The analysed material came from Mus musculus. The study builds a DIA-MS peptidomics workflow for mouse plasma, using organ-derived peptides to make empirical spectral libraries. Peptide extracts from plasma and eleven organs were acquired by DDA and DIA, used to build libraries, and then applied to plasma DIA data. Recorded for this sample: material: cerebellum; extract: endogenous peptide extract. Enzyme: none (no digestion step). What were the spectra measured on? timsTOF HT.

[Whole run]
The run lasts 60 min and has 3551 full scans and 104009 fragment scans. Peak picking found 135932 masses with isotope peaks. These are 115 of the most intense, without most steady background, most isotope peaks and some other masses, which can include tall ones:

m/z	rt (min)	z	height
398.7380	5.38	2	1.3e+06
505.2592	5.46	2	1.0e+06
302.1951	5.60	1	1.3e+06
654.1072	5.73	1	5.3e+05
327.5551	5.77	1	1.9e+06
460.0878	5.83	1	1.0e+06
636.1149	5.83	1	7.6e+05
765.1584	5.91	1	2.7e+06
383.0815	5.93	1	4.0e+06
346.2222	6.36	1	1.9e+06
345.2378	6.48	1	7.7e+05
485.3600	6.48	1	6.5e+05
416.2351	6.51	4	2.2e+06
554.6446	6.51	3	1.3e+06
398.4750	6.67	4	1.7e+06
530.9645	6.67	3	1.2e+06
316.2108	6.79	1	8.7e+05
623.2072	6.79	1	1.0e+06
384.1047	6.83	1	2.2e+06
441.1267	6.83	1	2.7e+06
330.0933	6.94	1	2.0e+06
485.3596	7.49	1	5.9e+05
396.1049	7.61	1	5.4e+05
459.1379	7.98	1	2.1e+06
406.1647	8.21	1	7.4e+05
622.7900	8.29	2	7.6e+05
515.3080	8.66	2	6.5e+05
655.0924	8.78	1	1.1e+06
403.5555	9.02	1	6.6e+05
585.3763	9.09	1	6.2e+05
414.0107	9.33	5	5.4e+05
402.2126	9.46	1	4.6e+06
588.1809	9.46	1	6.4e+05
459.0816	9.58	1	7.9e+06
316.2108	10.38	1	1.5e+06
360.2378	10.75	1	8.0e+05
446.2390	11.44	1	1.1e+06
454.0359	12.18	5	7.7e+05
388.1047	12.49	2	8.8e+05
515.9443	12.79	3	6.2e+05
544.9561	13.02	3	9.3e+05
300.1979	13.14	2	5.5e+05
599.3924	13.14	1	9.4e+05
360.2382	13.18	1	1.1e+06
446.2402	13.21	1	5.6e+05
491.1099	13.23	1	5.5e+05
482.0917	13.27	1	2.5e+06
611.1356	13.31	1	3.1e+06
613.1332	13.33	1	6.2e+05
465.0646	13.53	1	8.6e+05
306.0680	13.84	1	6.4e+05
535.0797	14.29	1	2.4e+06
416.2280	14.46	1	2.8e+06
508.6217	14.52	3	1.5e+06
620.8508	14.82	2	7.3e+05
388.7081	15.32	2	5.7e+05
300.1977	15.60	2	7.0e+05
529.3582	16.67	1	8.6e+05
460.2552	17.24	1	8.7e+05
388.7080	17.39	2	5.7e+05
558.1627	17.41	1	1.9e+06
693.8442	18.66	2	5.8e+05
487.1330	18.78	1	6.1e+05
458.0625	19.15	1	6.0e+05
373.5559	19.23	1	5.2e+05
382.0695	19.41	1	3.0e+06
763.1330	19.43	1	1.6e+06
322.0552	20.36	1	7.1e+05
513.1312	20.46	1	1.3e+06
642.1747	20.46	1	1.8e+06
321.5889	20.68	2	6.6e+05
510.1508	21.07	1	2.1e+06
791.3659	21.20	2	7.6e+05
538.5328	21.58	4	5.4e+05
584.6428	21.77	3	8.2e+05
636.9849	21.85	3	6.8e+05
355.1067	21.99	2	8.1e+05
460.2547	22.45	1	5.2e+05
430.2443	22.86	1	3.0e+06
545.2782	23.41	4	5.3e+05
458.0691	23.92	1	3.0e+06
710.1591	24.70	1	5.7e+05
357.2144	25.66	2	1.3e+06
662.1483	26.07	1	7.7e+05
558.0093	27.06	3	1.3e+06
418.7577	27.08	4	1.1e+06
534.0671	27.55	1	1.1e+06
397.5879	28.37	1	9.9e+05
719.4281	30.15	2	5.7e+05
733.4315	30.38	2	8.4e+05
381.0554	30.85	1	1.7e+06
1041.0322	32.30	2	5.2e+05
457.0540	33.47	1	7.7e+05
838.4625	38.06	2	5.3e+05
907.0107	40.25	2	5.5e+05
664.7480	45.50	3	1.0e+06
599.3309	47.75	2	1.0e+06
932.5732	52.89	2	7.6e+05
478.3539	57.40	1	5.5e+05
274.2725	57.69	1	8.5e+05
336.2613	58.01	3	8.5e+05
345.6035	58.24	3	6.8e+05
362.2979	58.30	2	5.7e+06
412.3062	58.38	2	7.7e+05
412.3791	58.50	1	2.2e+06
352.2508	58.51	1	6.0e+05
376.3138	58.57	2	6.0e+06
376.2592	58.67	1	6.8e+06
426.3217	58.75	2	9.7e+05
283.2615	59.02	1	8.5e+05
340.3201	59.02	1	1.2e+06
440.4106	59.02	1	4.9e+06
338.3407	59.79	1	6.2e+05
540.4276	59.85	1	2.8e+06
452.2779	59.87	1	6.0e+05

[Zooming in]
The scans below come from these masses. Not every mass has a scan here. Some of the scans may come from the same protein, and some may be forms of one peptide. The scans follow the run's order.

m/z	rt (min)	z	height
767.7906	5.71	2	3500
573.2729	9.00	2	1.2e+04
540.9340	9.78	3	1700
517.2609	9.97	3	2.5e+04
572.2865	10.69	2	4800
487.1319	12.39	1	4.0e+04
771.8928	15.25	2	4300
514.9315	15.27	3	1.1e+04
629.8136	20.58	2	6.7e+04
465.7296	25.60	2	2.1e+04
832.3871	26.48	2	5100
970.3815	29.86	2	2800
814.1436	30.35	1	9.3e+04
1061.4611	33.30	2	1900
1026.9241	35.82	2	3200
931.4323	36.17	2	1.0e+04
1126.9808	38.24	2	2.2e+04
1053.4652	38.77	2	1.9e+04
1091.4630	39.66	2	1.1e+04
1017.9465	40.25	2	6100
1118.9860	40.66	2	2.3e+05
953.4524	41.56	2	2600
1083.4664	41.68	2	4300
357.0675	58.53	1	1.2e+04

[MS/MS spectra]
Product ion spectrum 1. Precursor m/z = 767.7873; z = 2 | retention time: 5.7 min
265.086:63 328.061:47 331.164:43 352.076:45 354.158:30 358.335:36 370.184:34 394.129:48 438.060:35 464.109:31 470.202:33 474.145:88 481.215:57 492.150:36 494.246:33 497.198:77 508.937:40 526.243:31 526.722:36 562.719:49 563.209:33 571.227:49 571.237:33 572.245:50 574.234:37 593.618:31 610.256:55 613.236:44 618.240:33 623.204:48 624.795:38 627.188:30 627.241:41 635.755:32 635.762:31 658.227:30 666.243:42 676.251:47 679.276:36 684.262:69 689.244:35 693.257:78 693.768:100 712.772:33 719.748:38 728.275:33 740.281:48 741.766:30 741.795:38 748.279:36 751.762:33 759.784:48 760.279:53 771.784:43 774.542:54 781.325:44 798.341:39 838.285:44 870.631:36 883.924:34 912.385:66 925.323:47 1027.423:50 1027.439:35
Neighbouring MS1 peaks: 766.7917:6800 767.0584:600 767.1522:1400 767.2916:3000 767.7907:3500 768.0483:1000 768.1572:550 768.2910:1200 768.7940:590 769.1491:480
Annotation: 265.086 (y2), 394.129 (y3), 474.145 (int(NDED)), 481.215 (b4), 562.719 (b10-NH3^2+), 571.227 (b10^2+), 610.256 (b5), 623.204 (y5), 627.241 (b11-NH3^2+), 635.755 (b11^2+), 679.276 (b6-H2O), 684.262 (b12-H2O^2+), 693.257 (b12^2+), 781.325 (b7-NH3), 798.341 (b7), 838.285 (y7), 912.385 (b8), 925.323 (y8)
Top hit: SHQQESTNNDEDM
Match confidence: 99%
Source protein: Proenkephalin-A (Penk, P22005)

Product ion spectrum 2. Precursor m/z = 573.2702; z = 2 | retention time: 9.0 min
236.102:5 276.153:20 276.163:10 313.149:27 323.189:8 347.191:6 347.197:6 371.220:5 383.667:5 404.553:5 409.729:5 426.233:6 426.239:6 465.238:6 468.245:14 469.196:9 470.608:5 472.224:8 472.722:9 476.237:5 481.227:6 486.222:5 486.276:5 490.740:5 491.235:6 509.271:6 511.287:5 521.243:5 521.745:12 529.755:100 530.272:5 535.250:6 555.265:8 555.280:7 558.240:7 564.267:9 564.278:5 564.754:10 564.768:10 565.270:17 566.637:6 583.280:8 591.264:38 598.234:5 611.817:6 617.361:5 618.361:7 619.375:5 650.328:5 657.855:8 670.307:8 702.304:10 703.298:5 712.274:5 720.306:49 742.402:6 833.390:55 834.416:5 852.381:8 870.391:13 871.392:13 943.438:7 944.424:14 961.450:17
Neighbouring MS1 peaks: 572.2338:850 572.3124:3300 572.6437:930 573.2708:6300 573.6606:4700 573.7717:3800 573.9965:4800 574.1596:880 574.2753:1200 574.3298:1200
Annotation: 276.153 (y2), 313.149 (b3), 347.191 (y3), 426.233 (b4), 468.245 (int(PQLE)), 472.224 (y8-H2O^2+), 472.722 (y8-NH3^2+), 476.237 (y4), 481.227 (y8^2+), 486.222 (int(QLED)), 490.740 (b9-H2O^2+), 491.235 (b9-NH3^2+), 521.243 (y9-NH3^2+), 529.755 (y9^2+), 555.280 (b5), 564.267 (parent-H2O^2+), 564.754 (parent-NH3^2+), 564.768 (parent-H2O^2+ M+1), 591.264 (y5), 670.307 (b6), 702.304 (y6-H2O), 720.306 (y6), 833.390 (y7), 852.381 (b8-H2O), 870.391 (b8), 871.392 (b8 M+1), 943.438 (y8-H2O), 944.424 (y8-NH3), 961.450 (y8)
Top hit: SPQLEDEAKE
Match confidence: 99%
Source protein: Proenkephalin-A (Penk, P22005)

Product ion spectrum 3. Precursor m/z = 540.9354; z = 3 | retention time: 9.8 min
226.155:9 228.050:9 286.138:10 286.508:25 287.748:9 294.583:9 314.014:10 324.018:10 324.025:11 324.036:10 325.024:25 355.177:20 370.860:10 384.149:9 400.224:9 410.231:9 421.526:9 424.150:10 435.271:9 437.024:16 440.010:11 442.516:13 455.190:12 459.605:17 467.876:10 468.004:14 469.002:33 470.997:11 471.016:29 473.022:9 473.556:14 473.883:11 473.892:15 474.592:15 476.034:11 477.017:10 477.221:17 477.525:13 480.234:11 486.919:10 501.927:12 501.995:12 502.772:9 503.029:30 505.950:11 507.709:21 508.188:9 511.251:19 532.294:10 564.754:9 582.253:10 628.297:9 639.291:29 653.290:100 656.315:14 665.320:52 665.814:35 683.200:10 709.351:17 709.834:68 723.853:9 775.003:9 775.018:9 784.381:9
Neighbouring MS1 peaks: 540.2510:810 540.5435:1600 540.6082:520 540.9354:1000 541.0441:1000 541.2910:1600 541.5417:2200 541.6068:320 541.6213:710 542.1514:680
Annotation: 355.177 (b6^2+), 435.271 (y4-H2O), 653.290 (b11^2+), 656.315 (y12-H2O^2+), 665.320 (y12^2+), 709.351 (b6), 709.834 (b12^2+), 784.381 (y7)
Top hit: YKDSSKQDESHLLA
Match confidence: 90%
Source protein: Proenkephalin-A (Penk, P22005)

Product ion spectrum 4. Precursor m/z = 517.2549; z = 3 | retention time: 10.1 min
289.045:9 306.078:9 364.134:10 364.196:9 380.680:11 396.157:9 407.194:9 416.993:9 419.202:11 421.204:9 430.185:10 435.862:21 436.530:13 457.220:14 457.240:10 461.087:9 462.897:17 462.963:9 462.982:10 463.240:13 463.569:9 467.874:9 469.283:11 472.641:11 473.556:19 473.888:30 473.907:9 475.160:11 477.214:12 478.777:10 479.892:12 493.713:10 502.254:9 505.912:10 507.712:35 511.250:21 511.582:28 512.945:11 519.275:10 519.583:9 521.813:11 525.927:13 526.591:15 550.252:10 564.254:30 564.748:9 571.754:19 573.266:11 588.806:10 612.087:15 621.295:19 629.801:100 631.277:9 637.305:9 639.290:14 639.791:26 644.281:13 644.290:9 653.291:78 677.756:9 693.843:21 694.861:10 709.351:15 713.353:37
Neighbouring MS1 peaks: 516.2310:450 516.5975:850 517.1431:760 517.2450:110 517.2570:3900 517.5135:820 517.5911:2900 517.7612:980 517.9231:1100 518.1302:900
Compared with scan 3, the neutral mass is about 71.04 Da lighter. The peaks in common include scan 3's b6 and b11^2+. Shifted by that mass, divided by the ion's charge: that scan's y7 to 713.353 (y6 here), y12^2+ to 629.801 (y11^2+ here).
Annotation: 407.194 (b3), 419.202 (b7^2+), 421.204 (y7^2+), 469.283 (y4), 511.250 (parent-H2O^3+), 511.582 (parent-NH3^3+), 621.295 (y11-NH3^2+), 629.801 (y11^2+), 644.281 (b11-H2O^2+), 653.291 (b11^2+), 693.843 (y12^2+), 709.351 (b6), 713.353 (y6)
Top hit: YKDSSKQDESHLL
Match confidence: 99%
Source protein: Proenkephalin-A (Penk, P22005)

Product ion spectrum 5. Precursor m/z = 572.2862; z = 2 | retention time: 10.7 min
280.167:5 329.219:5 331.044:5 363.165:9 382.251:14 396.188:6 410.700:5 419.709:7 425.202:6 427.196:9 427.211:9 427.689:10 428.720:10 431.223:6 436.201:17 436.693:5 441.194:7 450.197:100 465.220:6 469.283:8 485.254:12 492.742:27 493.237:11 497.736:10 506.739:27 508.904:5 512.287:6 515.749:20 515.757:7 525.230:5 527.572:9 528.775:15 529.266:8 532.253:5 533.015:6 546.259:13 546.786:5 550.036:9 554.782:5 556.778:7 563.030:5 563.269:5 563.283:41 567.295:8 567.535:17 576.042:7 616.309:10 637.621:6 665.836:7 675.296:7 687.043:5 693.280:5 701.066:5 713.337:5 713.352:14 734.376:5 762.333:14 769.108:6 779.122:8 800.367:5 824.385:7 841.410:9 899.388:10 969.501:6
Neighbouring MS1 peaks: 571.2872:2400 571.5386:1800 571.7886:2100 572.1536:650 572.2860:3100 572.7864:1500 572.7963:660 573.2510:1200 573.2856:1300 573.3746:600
Compared with scan 4, this peptide measures about 406.19 Da lighter. Shared peaks include scan 4's y4 and y6. Moved by the same mass, divided by the ion's charge: that scan's b11^2+ to 450.197 (b8^2+ here).
Annotation: 382.251 (y3), 431.223 (b4), 441.194 (b8-H2O^2+), 450.197 (b8^2+), 469.283 (y4), 485.254 (y8^2+), 497.736 (b9-H2O^2+), 506.739 (b9^2+), 528.775 (y9^2+), 546.259 (b5), 563.283 (parent-H2O^2+), 675.296 (b6), 713.352 (y6), 762.333 (b7), 824.385 (y7-NH3), 841.410 (y7), 899.388 (b8), 969.501 (y8)
Top hit: SSKQDESHLL
Match confidence: 99%
Source protein: Proenkephalin-A (Penk, P22005)

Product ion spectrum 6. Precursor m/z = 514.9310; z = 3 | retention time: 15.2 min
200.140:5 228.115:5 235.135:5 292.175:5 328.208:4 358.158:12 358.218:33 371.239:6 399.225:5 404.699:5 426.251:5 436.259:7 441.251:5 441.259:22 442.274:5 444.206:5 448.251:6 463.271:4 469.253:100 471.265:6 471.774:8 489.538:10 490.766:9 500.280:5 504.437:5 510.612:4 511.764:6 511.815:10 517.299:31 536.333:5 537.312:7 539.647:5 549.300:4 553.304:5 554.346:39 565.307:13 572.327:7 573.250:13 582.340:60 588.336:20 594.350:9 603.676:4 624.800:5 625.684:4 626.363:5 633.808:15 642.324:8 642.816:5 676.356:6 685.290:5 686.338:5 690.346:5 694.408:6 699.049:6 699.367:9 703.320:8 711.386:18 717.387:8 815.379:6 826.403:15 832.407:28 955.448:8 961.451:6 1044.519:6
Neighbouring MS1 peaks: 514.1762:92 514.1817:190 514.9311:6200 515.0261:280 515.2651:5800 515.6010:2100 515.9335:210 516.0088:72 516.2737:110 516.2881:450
Annotation: 200.140 (int(AK)), 404.699 (b7-H2O^2+), 441.259 (a4), 469.253 (b4), 517.299 (y4), 554.346 (a5), 565.307 (b5-NH3), 582.340 (b5), 588.336 (y5), 633.808 (b11-NH3^2+), 642.324 (b11^2+), 690.346 (b12-NH3^2+), 699.367 (y6-H2O), 711.386 (b6), 717.387 (y6), 815.379 (y7-NH3), 826.403 (b7), 832.407 (y7), 955.448 (b8), 961.451 (y8)
Top hit: RSPQLEDEAKELQ
Match confidence: 99%
Source protein: Proenkephalin-A (Penk, P22005)

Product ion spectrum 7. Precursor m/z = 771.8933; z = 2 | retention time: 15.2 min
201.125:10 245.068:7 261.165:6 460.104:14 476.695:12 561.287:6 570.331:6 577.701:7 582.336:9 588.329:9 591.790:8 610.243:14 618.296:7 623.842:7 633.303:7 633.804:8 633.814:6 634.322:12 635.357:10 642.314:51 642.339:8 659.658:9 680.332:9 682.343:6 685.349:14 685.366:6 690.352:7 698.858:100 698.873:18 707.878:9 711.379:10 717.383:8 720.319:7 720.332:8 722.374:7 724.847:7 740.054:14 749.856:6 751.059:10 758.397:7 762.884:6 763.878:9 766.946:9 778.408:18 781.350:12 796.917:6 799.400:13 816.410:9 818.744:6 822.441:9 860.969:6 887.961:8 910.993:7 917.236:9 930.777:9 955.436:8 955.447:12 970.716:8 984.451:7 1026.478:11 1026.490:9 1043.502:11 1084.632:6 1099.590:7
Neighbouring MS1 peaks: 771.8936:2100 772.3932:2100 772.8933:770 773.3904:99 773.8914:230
Same neutral mass as scan 6, at another charge and at about the same time. The peaks in common include that scan's b5, b6, b8, b11^2+, y5 and y6.
Annotation: 570.331 (y5-H2O), 582.336 (b5), 588.329 (y5), 633.303 (b11-H2O^2+), 633.804 (b11-NH3^2+), 642.314 (b11^2+), 698.858 (b12^2+), 711.379 (b6), 717.383 (y6), 762.884 (parent-H2O^2+), 955.447 (b8), 1026.490 (b9)
Top hit: RSPQLEDEAKELQ
Match confidence: 99%
Source protein: Proenkephalin-A (Penk, P22005)

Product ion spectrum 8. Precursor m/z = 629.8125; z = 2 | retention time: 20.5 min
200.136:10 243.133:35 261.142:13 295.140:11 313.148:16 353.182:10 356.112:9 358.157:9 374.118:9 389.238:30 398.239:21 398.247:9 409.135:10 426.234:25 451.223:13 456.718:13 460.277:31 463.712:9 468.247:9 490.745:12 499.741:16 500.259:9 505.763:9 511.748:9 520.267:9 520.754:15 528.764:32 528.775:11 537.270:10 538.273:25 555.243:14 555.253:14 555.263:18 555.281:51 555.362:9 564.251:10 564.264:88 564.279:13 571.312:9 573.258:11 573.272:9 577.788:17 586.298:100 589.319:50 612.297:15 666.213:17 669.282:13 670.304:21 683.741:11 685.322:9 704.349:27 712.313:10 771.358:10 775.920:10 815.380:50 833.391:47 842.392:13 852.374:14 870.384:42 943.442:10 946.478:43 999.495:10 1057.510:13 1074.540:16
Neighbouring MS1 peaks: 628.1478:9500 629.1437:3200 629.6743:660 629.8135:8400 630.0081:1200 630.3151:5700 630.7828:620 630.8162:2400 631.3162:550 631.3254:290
Against scan 2, the neutral mass is about 113.08 Da heavier. Recurring here: that scan's b3, b4, b5, b6 and b8. Moved by the same mass: that scan's y2 to 389.238 (y3 here), y3 to 460.277 (y4 here), y4 to 589.319 (y5 here), y5 to 704.349 (y6 here), y6 to 833.391 (y7 here).
Annotation: 243.133 (y2-H2O), 261.142 (y2), 295.140 (b3-H2O), 313.148 (b3), 374.118 (int(EDE)), 389.238 (y3), 398.239 (a4), 426.234 (b4), 460.277 (y4), 468.247 (int(PQLE)), 490.745 (b9-H2O^2+), 499.741 (b9^2+), 528.764 (y9-H2O^2+), 537.270 (b5-H2O), 555.263 (b10-H2O^2+), 555.281 (b5), 564.264 (b10^2+), 571.312 (y5-H2O), 577.788 (y10-NH3^2+), 586.298 (y10^2+), 589.319 (y5), 670.304 (b6), 704.349 (y6), 712.313 (int(PQLEDE)), 815.380 (y7-H2O), 833.391 (y7), 842.392 (a8), 852.374 (b8-H2O), 870.384 (b8), 946.478 (y8), 1057.510 (y9-NH3), 1074.540 (y9)
Top hit: SPQLEDEAKEL
Match confidence: 99%
Source protein: Proenkephalin-A (Penk, P22005)

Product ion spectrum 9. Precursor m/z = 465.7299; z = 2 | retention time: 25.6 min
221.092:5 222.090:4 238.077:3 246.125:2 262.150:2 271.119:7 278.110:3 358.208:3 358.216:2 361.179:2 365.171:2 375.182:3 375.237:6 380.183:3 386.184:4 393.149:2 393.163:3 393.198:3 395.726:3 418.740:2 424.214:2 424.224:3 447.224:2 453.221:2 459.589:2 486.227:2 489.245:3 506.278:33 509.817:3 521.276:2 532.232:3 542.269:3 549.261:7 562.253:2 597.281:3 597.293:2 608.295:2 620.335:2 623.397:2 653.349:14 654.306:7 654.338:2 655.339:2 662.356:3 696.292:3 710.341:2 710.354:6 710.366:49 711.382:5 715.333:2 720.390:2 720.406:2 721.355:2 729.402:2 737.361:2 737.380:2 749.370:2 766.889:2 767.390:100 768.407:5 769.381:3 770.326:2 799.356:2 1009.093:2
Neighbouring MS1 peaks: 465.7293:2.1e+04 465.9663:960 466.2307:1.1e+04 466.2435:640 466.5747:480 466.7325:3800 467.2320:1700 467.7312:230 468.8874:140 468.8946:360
Annotation: 221.092 (b2), 278.110 (b3), 358.208 (y3-NH3), 375.182 (int(MRS)), 375.237 (y3), 393.163 (int(GGFM)), 489.245 (y4-NH3), 506.278 (y4), 653.349 (y5), 710.366 (y6), 749.370 (y7-H2O), 767.390 (y7), 799.356 (b7)
Top hit: YGGFMRSL
Match confidence: 99%
Source protein: Proenkephalin-A (Penk, P22005)

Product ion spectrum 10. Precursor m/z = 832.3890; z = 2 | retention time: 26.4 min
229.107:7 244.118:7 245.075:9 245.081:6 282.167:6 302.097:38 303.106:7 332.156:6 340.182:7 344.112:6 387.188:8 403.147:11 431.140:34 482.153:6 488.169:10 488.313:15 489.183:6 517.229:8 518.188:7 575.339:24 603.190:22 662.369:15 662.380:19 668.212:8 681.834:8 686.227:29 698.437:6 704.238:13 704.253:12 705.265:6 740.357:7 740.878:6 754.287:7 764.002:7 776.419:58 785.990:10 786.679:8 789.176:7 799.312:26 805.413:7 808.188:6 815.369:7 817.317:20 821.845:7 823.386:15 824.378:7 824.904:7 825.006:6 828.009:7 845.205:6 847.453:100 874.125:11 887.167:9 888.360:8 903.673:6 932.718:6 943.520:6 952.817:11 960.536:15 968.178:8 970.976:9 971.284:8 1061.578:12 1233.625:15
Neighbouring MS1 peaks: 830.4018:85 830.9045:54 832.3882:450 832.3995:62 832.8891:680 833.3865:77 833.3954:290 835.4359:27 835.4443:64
Annotation: 245.075 (int(DE)), 302.097 (b3), 387.188 (int(GDTL)), 403.147 (a4), 431.140 (b4), 488.169 (b5), 488.313 (y4), 575.339 (y5), 603.190 (b6), 662.369 (y6), 681.834 (y13^2+), 686.227 (b7-H2O), 704.238 (b7), 776.419 (y7), 799.312 (b8-H2O), 817.317 (b8), 823.386 (parent-H2O^2+), 847.453 (y8), 888.360 (b9), 943.520 (y9-NH3), 960.536 (y9), 1061.578 (y10), 1233.625 (y12)
Top hit: DADEGDTLANSSDLLK
Match confidence: 99%
Source protein: Proenkephalin-A (Penk, P22005)

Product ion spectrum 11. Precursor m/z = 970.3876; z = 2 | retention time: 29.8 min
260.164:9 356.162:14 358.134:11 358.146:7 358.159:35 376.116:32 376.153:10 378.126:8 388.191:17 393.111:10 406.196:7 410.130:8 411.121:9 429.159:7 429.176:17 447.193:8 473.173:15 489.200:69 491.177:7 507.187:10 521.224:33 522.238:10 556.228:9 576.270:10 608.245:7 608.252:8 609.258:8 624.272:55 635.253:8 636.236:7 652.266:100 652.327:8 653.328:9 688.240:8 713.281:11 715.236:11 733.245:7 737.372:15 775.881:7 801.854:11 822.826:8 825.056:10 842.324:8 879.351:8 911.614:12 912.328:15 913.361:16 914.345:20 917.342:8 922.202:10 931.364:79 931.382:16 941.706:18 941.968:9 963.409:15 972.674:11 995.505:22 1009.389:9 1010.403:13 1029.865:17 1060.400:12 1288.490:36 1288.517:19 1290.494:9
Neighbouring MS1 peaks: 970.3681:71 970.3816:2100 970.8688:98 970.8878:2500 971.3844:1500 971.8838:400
Annotation: 358.134 (y4-H2O), 358.159 (int(DEL)), 376.116 (b3), 376.153 (y4), 406.196 (int(ELY)), 429.176 (y5-H2O), 489.200 (b4), 521.224 (int(DELY)), 624.272 (a5), 652.266 (b5), 688.240 (y7-NH3), 713.281 (int(PMEPEE)), 913.361 (y9-H2O), 914.345 (y9-NH3), 931.364 (y9), 1009.389 (b8), 1060.400 (y10), 1288.490 (y12)
Top hit: MDELYPMEPEEEANGGE
Match confidence: 90%
Source protein: Proenkephalin-A (Penk, P22005)

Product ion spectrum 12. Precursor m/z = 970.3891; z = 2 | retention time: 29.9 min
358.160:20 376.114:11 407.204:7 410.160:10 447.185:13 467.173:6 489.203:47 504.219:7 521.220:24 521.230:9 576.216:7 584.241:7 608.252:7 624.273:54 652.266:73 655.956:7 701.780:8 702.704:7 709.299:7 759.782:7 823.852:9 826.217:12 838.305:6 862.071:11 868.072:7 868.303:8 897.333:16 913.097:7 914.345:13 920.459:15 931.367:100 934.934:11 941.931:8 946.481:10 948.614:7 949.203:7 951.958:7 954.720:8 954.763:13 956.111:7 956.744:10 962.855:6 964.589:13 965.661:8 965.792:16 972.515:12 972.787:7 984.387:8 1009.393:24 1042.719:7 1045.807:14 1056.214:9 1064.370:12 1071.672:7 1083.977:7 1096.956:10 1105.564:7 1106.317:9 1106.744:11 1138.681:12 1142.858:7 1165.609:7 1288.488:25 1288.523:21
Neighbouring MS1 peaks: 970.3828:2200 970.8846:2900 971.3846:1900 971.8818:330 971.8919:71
Same precursor as scan 11 and at about the same time. The peaks in common include scan 11's b3, b4, b5, b8, y9 and y12.
Annotation: 358.160 (int(DEL)), 376.114 (b3), 447.185 (y5), 489.203 (b4), 521.220 (int(DELY)), 576.216 (y6), 584.241 (int(PMEPE)), 652.266 (b5), 914.345 (y9-NH3), 931.367 (y9), 1009.393 (b8), 1288.488 (y12)
Top hit: MDELYPMEPEEEANGGE
Match confidence: 90%
Source protein: Proenkephalin-A (Penk, P22005)

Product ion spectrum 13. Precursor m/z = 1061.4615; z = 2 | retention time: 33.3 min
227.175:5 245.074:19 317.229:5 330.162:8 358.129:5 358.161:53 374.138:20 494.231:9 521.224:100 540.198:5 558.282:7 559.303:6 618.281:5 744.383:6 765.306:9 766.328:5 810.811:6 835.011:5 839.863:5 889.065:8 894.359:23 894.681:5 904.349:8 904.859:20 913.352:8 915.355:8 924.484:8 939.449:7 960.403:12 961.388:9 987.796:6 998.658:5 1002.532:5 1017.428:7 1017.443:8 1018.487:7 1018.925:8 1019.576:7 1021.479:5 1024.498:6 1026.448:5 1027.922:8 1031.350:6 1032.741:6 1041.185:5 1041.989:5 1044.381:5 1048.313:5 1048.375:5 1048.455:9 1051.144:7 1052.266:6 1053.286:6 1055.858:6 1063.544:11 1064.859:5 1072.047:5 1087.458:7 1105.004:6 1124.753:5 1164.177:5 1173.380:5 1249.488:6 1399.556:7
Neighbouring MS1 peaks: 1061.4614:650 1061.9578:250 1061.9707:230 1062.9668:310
Annotation: 245.074 (b2), 330.162 (a3), 358.161 (b3), 374.138 (int(PM[Oxidation]E)), 521.224 (b4), 559.303 (y6), 618.281 (b5), 744.383 (y8), 765.306 (b6), 894.359 (b7), 1249.488 (b10)
Top hit: DELYPM[Oxidation]EPEEEANGGEILA
Match confidence: 99%
Source protein: Proenkephalin-A (Penk, P22005)

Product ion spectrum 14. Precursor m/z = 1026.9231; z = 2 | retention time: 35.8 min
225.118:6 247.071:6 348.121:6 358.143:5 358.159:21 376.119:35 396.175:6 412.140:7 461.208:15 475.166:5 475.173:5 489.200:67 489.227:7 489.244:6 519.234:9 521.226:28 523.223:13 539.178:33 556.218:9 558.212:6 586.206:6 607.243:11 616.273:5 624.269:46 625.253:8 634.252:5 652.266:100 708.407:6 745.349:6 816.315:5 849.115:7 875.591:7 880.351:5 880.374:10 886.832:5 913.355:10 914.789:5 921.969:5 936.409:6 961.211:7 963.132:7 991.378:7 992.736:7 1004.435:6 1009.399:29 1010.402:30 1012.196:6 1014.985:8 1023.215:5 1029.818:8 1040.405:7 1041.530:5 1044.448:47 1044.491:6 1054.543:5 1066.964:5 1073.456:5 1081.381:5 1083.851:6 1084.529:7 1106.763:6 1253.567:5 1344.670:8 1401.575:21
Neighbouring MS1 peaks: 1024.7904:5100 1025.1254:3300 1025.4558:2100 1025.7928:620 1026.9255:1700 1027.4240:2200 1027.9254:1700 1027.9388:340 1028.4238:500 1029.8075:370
Against scan 12, this peptide measures about 113.07 Da heavier. The peaks in common include that scan's b3, b4, b5 and b8. Shifted by that mass: that scan's y9 to 1044.448 (y10 here), y12 to 1401.575 (y13 here).
Annotation: 247.071 (b2), 348.121 (a3), 358.143 (int(PME)), 358.159 (int(DEL)), 376.119 (b3), 461.208 (a4), 489.200 (b4), 489.227 (y5), 521.226 (int(DELY)), 624.269 (a5), 634.252 (b5-H2O), 652.266 (b5), 880.351 (b7), 991.378 (b8-H2O), 1009.399 (b8), 1010.402 (b8 M+1), 1044.448 (y10), 1401.575 (y13)
Top hit: MDELYPMEPEEEANGGEI
Match confidence: 90%
Source protein: Proenkephalin-A (Penk, P22005)

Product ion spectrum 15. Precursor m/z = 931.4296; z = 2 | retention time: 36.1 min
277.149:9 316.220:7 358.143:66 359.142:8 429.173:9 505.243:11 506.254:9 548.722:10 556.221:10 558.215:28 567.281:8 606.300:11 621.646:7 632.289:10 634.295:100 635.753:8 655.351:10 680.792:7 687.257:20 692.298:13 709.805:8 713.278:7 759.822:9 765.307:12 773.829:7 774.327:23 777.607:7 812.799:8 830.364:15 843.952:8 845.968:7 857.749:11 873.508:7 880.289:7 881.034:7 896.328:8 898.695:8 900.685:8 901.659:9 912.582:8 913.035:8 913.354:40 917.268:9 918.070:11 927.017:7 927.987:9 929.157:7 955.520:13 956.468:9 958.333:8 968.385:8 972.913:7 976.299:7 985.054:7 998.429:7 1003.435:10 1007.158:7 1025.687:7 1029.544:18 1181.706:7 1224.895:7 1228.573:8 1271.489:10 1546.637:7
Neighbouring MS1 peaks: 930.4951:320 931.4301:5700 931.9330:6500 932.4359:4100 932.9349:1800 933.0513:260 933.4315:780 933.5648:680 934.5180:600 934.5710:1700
Annotation: 316.220 (y3), 505.243 (b4), 606.300 (a5), 634.295 (b5), 655.351 (y7-H2O), 1228.573 (y12), 1546.637 (b14)
Top hit: LYPMEPEEEANGGEILA
Match confidence: 60%
Source protein: Proenkephalin-A (Penk, P22005), if the peptide is right

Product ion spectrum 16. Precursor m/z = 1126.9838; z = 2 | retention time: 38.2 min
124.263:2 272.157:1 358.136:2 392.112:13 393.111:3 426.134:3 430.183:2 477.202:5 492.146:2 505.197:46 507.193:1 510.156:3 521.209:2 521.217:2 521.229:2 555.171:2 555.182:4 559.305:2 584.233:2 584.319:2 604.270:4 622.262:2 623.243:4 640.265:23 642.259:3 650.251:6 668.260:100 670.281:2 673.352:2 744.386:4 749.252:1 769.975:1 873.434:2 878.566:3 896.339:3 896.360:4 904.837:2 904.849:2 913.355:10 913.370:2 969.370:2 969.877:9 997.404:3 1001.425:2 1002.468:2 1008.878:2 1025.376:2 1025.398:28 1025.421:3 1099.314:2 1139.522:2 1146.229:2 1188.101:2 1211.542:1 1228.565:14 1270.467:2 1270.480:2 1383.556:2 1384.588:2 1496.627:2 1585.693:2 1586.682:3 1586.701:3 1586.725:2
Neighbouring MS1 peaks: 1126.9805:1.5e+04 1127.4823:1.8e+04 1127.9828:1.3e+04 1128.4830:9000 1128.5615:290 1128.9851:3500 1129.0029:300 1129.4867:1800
Against scan 13, this peptide measures about 131.04 Da heavier. Shared peaks include that scan's y6 and y8. Shifted by that mass: scan 13's b6 to 896.360 (b7 here), b7 to 1025.398 (b8 here).
Annotation: 358.136 (int(NGGE)), 392.112 (b3), 477.202 (a4), 505.197 (b4), 521.209 (int(YPME)), 559.305 (y6), 640.265 (a5), 650.251 (b5-H2O), 668.260 (b5), 673.352 (y7), 744.386 (y8), 873.434 (y9), 896.360 (b7), 997.404 (a8), 1002.468 (y10), 1025.398 (b8), 1211.542 (y12-NH3), 1228.565 (y12), 1585.693 (y15), 1586.701 (y15 M+1)
Top hit: M[Oxidation]DELYPMEPEEEANGGEILA
Match confidence: 99%
Source protein: Proenkephalin-A (Penk, P22005)

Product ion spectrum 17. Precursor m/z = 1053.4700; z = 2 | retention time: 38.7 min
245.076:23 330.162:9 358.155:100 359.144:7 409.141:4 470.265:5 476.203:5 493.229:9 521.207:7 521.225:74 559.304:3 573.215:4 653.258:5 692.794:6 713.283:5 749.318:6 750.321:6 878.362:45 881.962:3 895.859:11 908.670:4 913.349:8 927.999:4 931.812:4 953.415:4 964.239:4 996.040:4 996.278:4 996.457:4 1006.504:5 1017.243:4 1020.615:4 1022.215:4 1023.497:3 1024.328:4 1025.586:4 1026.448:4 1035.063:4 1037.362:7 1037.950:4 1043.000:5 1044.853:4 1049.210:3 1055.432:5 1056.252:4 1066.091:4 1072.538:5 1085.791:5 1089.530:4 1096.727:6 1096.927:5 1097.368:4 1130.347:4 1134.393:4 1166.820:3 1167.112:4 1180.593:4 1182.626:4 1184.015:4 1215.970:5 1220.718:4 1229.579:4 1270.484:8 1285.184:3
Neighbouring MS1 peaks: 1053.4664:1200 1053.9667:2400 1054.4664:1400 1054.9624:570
Against scan 13, the neutral mass is about 15.98 Da lighter. The peaks in common include scan 13's b2, b3, b4 and y6. Moved by the same mass: that scan's b6 to 749.318, b7 to 878.362.
Annotation: 245.076 (b2), 330.162 (a3), 358.155 (b3), 493.229 (a4), 521.207 (int(YPME)), 521.225 (b4), 559.304 (y6), 713.283 (int(PMEPEE)), 749.318 (b6), 878.362 (b7)
Top hit: DELYPMEPEEEANGGEILA
Match confidence: 90%
Source protein: Proenkephalin-A (Penk, P22005)

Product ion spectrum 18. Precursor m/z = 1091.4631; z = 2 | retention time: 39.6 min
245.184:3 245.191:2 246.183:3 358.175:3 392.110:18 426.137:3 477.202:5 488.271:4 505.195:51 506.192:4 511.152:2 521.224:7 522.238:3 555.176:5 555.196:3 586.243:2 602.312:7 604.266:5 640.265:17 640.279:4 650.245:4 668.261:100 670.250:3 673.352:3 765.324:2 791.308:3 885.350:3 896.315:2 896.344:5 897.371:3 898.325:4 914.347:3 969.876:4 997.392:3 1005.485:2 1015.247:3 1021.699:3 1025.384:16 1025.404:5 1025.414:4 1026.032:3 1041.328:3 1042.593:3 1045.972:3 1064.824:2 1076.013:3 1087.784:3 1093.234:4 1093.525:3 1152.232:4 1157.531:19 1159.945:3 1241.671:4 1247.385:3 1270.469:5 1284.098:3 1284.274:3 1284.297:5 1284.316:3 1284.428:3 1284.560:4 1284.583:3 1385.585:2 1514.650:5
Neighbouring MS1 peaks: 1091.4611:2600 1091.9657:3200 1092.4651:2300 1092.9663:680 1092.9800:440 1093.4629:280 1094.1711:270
Against scan 16, the neutral mass is about 71.04 Da lighter. Recurring here: that scan's b3, b4, b5, b7 and b8. Moved by the same mass: scan 16's y6 to 488.271 (y5 here), y7 to 602.312 (y6 here), y8 to 673.352 (y7 here), y12 to 1157.531 (y11 here), y15 to 1514.650 (y14 here).
Annotation: 245.184 (y2), 392.110 (b3), 477.202 (a4), 488.271 (y5), 505.195 (b4), 521.224 (int(DELY)), 602.312 (y6), 640.265 (a5), 650.245 (b5-H2O), 668.261 (b5), 673.352 (y7), 765.324 (b6), 896.344 (b7), 1025.404 (b8), 1157.531 (y11), 1514.650 (y14)
Top hit: M[Oxidation]DELYPMEPEEEANGGEIL
Match confidence: 99%
Source protein: Proenkephalin-A (Penk, P22005)

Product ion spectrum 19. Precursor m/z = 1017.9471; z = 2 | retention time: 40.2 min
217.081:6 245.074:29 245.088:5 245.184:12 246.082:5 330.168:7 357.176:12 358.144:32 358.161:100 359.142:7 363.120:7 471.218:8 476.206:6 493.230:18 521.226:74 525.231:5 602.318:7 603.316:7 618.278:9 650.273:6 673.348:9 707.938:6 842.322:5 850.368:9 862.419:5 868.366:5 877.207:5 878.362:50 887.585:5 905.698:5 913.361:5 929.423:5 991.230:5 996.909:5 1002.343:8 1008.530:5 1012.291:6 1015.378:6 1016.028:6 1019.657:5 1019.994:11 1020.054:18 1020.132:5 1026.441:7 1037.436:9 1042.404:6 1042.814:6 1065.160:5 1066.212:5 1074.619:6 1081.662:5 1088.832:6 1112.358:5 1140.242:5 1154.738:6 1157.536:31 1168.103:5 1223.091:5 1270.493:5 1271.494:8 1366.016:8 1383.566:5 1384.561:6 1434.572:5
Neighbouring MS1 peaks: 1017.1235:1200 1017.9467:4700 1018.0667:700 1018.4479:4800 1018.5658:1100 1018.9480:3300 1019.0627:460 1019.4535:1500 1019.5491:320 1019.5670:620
Against scan 17, this peptide measures about 71.05 Da lighter. The peaks in common include that scan's b2, b3, b4 and b7.
Annotation: 217.081 (a2), 245.074 (b2), 245.184 (y2), 330.168 (a3), 357.176 (int(GGEI)), 358.144 (int(PME)), 358.161 (b3), 493.230 (a4), 521.226 (b4), 602.318 (y6), 618.278 (b5), 673.348 (y7), 850.368 (a7), 878.362 (b7), 1157.536 (y11)
Top hit: DELYPMEPEEEANGGEIL
Match confidence: 90%
Source protein: Proenkephalin-A (Penk, P22005)

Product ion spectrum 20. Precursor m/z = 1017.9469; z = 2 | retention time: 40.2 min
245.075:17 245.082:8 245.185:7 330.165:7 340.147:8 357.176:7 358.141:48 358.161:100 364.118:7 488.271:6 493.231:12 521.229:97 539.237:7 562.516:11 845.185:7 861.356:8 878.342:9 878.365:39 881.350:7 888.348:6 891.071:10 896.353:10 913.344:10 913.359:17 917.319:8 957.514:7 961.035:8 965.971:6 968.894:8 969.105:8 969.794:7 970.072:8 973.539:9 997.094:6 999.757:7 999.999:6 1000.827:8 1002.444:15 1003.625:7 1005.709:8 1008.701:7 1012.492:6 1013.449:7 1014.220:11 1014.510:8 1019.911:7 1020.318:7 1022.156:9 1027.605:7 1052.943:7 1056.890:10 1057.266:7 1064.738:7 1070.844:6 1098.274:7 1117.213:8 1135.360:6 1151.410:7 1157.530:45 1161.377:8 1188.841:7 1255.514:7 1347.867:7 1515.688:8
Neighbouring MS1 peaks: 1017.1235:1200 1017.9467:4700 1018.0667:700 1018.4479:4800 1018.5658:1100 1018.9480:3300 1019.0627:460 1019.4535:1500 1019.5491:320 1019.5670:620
Same precursor as scan 19 and at about the same time. Shared peaks include scan 19's b2, b3, b4, b7, y2 and y11.
Annotation: 245.075 (b2), 245.185 (y2), 330.165 (a3), 340.147 (b3-H2O), 357.176 (int(GGEI)), 358.141 (int(PME)), 358.161 (b3), 488.271 (y5), 493.231 (a4), 521.229 (b4), 878.365 (b7), 1157.530 (y11)
Top hit: DELYPMEPEEEANGGEIL
Match confidence: 90%
Source protein: Proenkephalin-A (Penk, P22005)

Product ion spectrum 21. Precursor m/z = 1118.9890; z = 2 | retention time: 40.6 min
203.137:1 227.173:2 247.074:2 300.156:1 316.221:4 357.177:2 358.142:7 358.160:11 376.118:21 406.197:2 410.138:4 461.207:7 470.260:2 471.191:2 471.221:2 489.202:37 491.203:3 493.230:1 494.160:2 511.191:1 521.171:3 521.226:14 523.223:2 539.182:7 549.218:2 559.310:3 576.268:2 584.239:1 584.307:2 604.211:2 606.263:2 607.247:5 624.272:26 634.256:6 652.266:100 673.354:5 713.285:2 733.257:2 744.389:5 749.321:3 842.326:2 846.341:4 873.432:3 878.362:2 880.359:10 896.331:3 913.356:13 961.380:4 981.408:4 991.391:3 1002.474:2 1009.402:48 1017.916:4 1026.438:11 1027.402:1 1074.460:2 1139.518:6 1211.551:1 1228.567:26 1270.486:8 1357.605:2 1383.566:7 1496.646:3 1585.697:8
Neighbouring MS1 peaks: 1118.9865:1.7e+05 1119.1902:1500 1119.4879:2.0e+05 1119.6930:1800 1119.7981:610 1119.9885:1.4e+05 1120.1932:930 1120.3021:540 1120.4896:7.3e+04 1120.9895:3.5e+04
Relative to scan 16, the neutral mass is about 15.99 Da lighter. Shared peaks include scan 16's y6, y7, y8, y9, y10, y12 and y15. Shifted by that mass: scan 16's b3 to 376.118, b4 to 489.202, b5 to 652.266, b7 to 880.359, b8 to 1009.402.
Annotation: 203.137 (y2), 247.074 (b2), 300.156 (int(GEI)), 316.221 (y3), 357.177 (int(GGEI)), 358.142 (int(PME)), 358.160 (int(DEL)), 376.118 (b3), 406.197 (int(ELY)), 461.207 (a4), 471.191 (b4-H2O), 489.202 (b4), 521.226 (int(DELY)), 559.310 (y6), 584.239 (int(PMEPE)), 624.272 (a5), 634.256 (b5-H2O), 652.266 (b5), 673.354 (y7), 713.285 (int(PMEPEE)), 744.389 (y8), 749.321 (b6), 873.432 (y9), 880.359 (b7), 981.408 (a8), 991.391 (b8-H2O), 1002.474 (y10), 1009.402 (b8), 1211.551 (y12-NH3), 1228.567 (y12), 1357.605 (y13), 1585.697 (y15)
Top hit: MDELYPMEPEEEANGGEILA
Match confidence: 99%
Source protein: Proenkephalin-A (Penk, P22005)

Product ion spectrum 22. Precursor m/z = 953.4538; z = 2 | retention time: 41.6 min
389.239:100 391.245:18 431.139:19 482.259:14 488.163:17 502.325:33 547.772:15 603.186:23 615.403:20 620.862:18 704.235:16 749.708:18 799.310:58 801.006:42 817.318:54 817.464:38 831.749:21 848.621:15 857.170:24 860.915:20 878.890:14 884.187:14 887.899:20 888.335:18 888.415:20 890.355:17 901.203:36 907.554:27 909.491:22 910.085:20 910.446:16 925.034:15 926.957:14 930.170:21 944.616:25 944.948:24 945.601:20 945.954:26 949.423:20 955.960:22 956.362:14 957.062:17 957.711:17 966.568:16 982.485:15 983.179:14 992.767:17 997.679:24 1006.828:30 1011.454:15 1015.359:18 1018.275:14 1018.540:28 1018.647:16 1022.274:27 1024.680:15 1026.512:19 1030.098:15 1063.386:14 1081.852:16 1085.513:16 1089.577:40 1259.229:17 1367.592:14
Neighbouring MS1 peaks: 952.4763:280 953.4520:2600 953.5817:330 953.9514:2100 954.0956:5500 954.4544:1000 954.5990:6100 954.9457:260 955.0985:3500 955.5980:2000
Relative to scan 10, this peptide measures about 242.13 Da heavier. Recurring here: scan 10's b4, b5, b6, b7 and b8. Shifted by that mass: scan 10's y5 to 817.464 (y7 here), y7 to 1018.540 (y9 here), y8 to 1089.577 (y10 here).
Annotation: 389.239 (y3), 431.139 (b4), 488.163 (b5), 502.325 (y4), 603.186 (b6), 615.403 (y5), 704.235 (b7), 799.310 (b8-H2O), 817.318 (b8), 817.464 (y7), 878.890 (b17-H2O^2+), 887.899 (b17^2+), 1018.540 (y9), 1089.577 (y10)
Top hit: DADEGDTLANSSDLLKEL
Match confidence: 99%
Source protein: Proenkephalin-A (Penk, P22005)

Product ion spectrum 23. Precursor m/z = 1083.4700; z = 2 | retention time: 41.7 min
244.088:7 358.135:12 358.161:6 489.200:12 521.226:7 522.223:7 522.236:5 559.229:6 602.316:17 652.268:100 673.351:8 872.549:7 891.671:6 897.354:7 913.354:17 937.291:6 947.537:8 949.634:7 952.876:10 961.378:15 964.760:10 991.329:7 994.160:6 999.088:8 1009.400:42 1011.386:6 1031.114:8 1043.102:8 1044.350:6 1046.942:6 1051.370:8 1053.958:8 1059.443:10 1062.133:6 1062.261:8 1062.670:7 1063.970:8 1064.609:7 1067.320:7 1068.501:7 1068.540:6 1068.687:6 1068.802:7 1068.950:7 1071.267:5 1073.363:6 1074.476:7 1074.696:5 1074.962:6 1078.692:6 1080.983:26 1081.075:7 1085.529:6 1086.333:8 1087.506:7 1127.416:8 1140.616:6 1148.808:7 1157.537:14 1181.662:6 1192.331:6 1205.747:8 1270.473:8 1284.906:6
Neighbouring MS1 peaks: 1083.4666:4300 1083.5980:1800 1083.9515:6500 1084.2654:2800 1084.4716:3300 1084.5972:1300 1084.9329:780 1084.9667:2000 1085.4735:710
Relative to scan 18, the neutral mass is about 15.99 Da lighter. The peaks in common include that scan's y6, y7 and y11. Shifted by that mass: scan 18's b4 to 489.200, b5 to 652.268, b8 to 1009.400.
Annotation: 358.135 (int(NGGE)), 358.161 (int(DEL)), 489.200 (b4), 521.226 (int(DELY)), 602.316 (y6), 652.268 (b5), 673.351 (y7), 1009.400 (b8), 1074.476 (parent-H2O^2+), 1074.962 (parent-NH3^2+), 1157.537 (y11)
Top hit: MDELYPMEPEEEANGGEIL
Match confidence: 90%
Source protein: Proenkephalin-A (Penk, P22005)

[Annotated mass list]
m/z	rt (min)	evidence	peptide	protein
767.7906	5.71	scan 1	SHQQESTNNDEDM	Penk
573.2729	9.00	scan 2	SPQLEDEAKE	Penk
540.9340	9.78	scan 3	YKDSSKQDESHLLA	Penk
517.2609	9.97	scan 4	YKDSSKQDESHLL	Penk
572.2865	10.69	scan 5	SSKQDESHLL	Penk
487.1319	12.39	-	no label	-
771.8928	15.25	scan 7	RSPQLEDEAKELQ	Penk
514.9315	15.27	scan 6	RSPQLEDEAKELQ	Penk
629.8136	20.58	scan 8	SPQLEDEAKEL	Penk
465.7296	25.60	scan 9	YGGFMRSL	Penk
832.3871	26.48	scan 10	DADEGDTLANSSDLLK	Penk
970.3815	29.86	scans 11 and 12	MDELYPMEPEEEANGGE	Penk
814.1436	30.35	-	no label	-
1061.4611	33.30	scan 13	DELYPM[Oxidation]EPEEEANGGEILA	Penk
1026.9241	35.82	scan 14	MDELYPMEPEEEANGGEI	Penk
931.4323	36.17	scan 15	LYPMEPEEEANGGEILA (uncertain)	Penk, if the peptide is right
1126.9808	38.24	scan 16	M[Oxidation]DELYPMEPEEEANGGEILA	Penk
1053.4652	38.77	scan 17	DELYPMEPEEEANGGEILA	Penk
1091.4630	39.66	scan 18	M[Oxidation]DELYPMEPEEEANGGEIL	Penk
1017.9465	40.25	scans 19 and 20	DELYPMEPEEEANGGEIL	Penk
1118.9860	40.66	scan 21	MDELYPMEPEEEANGGEILA	Penk
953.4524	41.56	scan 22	DADEGDTLANSSDLLKEL	Penk
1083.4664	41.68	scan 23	MDELYPMEPEEEANGGEIL	Penk
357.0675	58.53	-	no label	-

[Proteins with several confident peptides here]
- Scans 1, 2, 3, 4, 5, 6, 7, 8, 9, 10, 11, 12, 13, 14, 16, 17, 18, 19, 20, 21, 22 and 23: 16 peptides of Proenkephalin-A (Penk, P22005). These scans cover residues 84-97, 114-133, 143-160, 171-183, 187-194 and 196-208 of its 268 residues. Scan 15 may belong here too.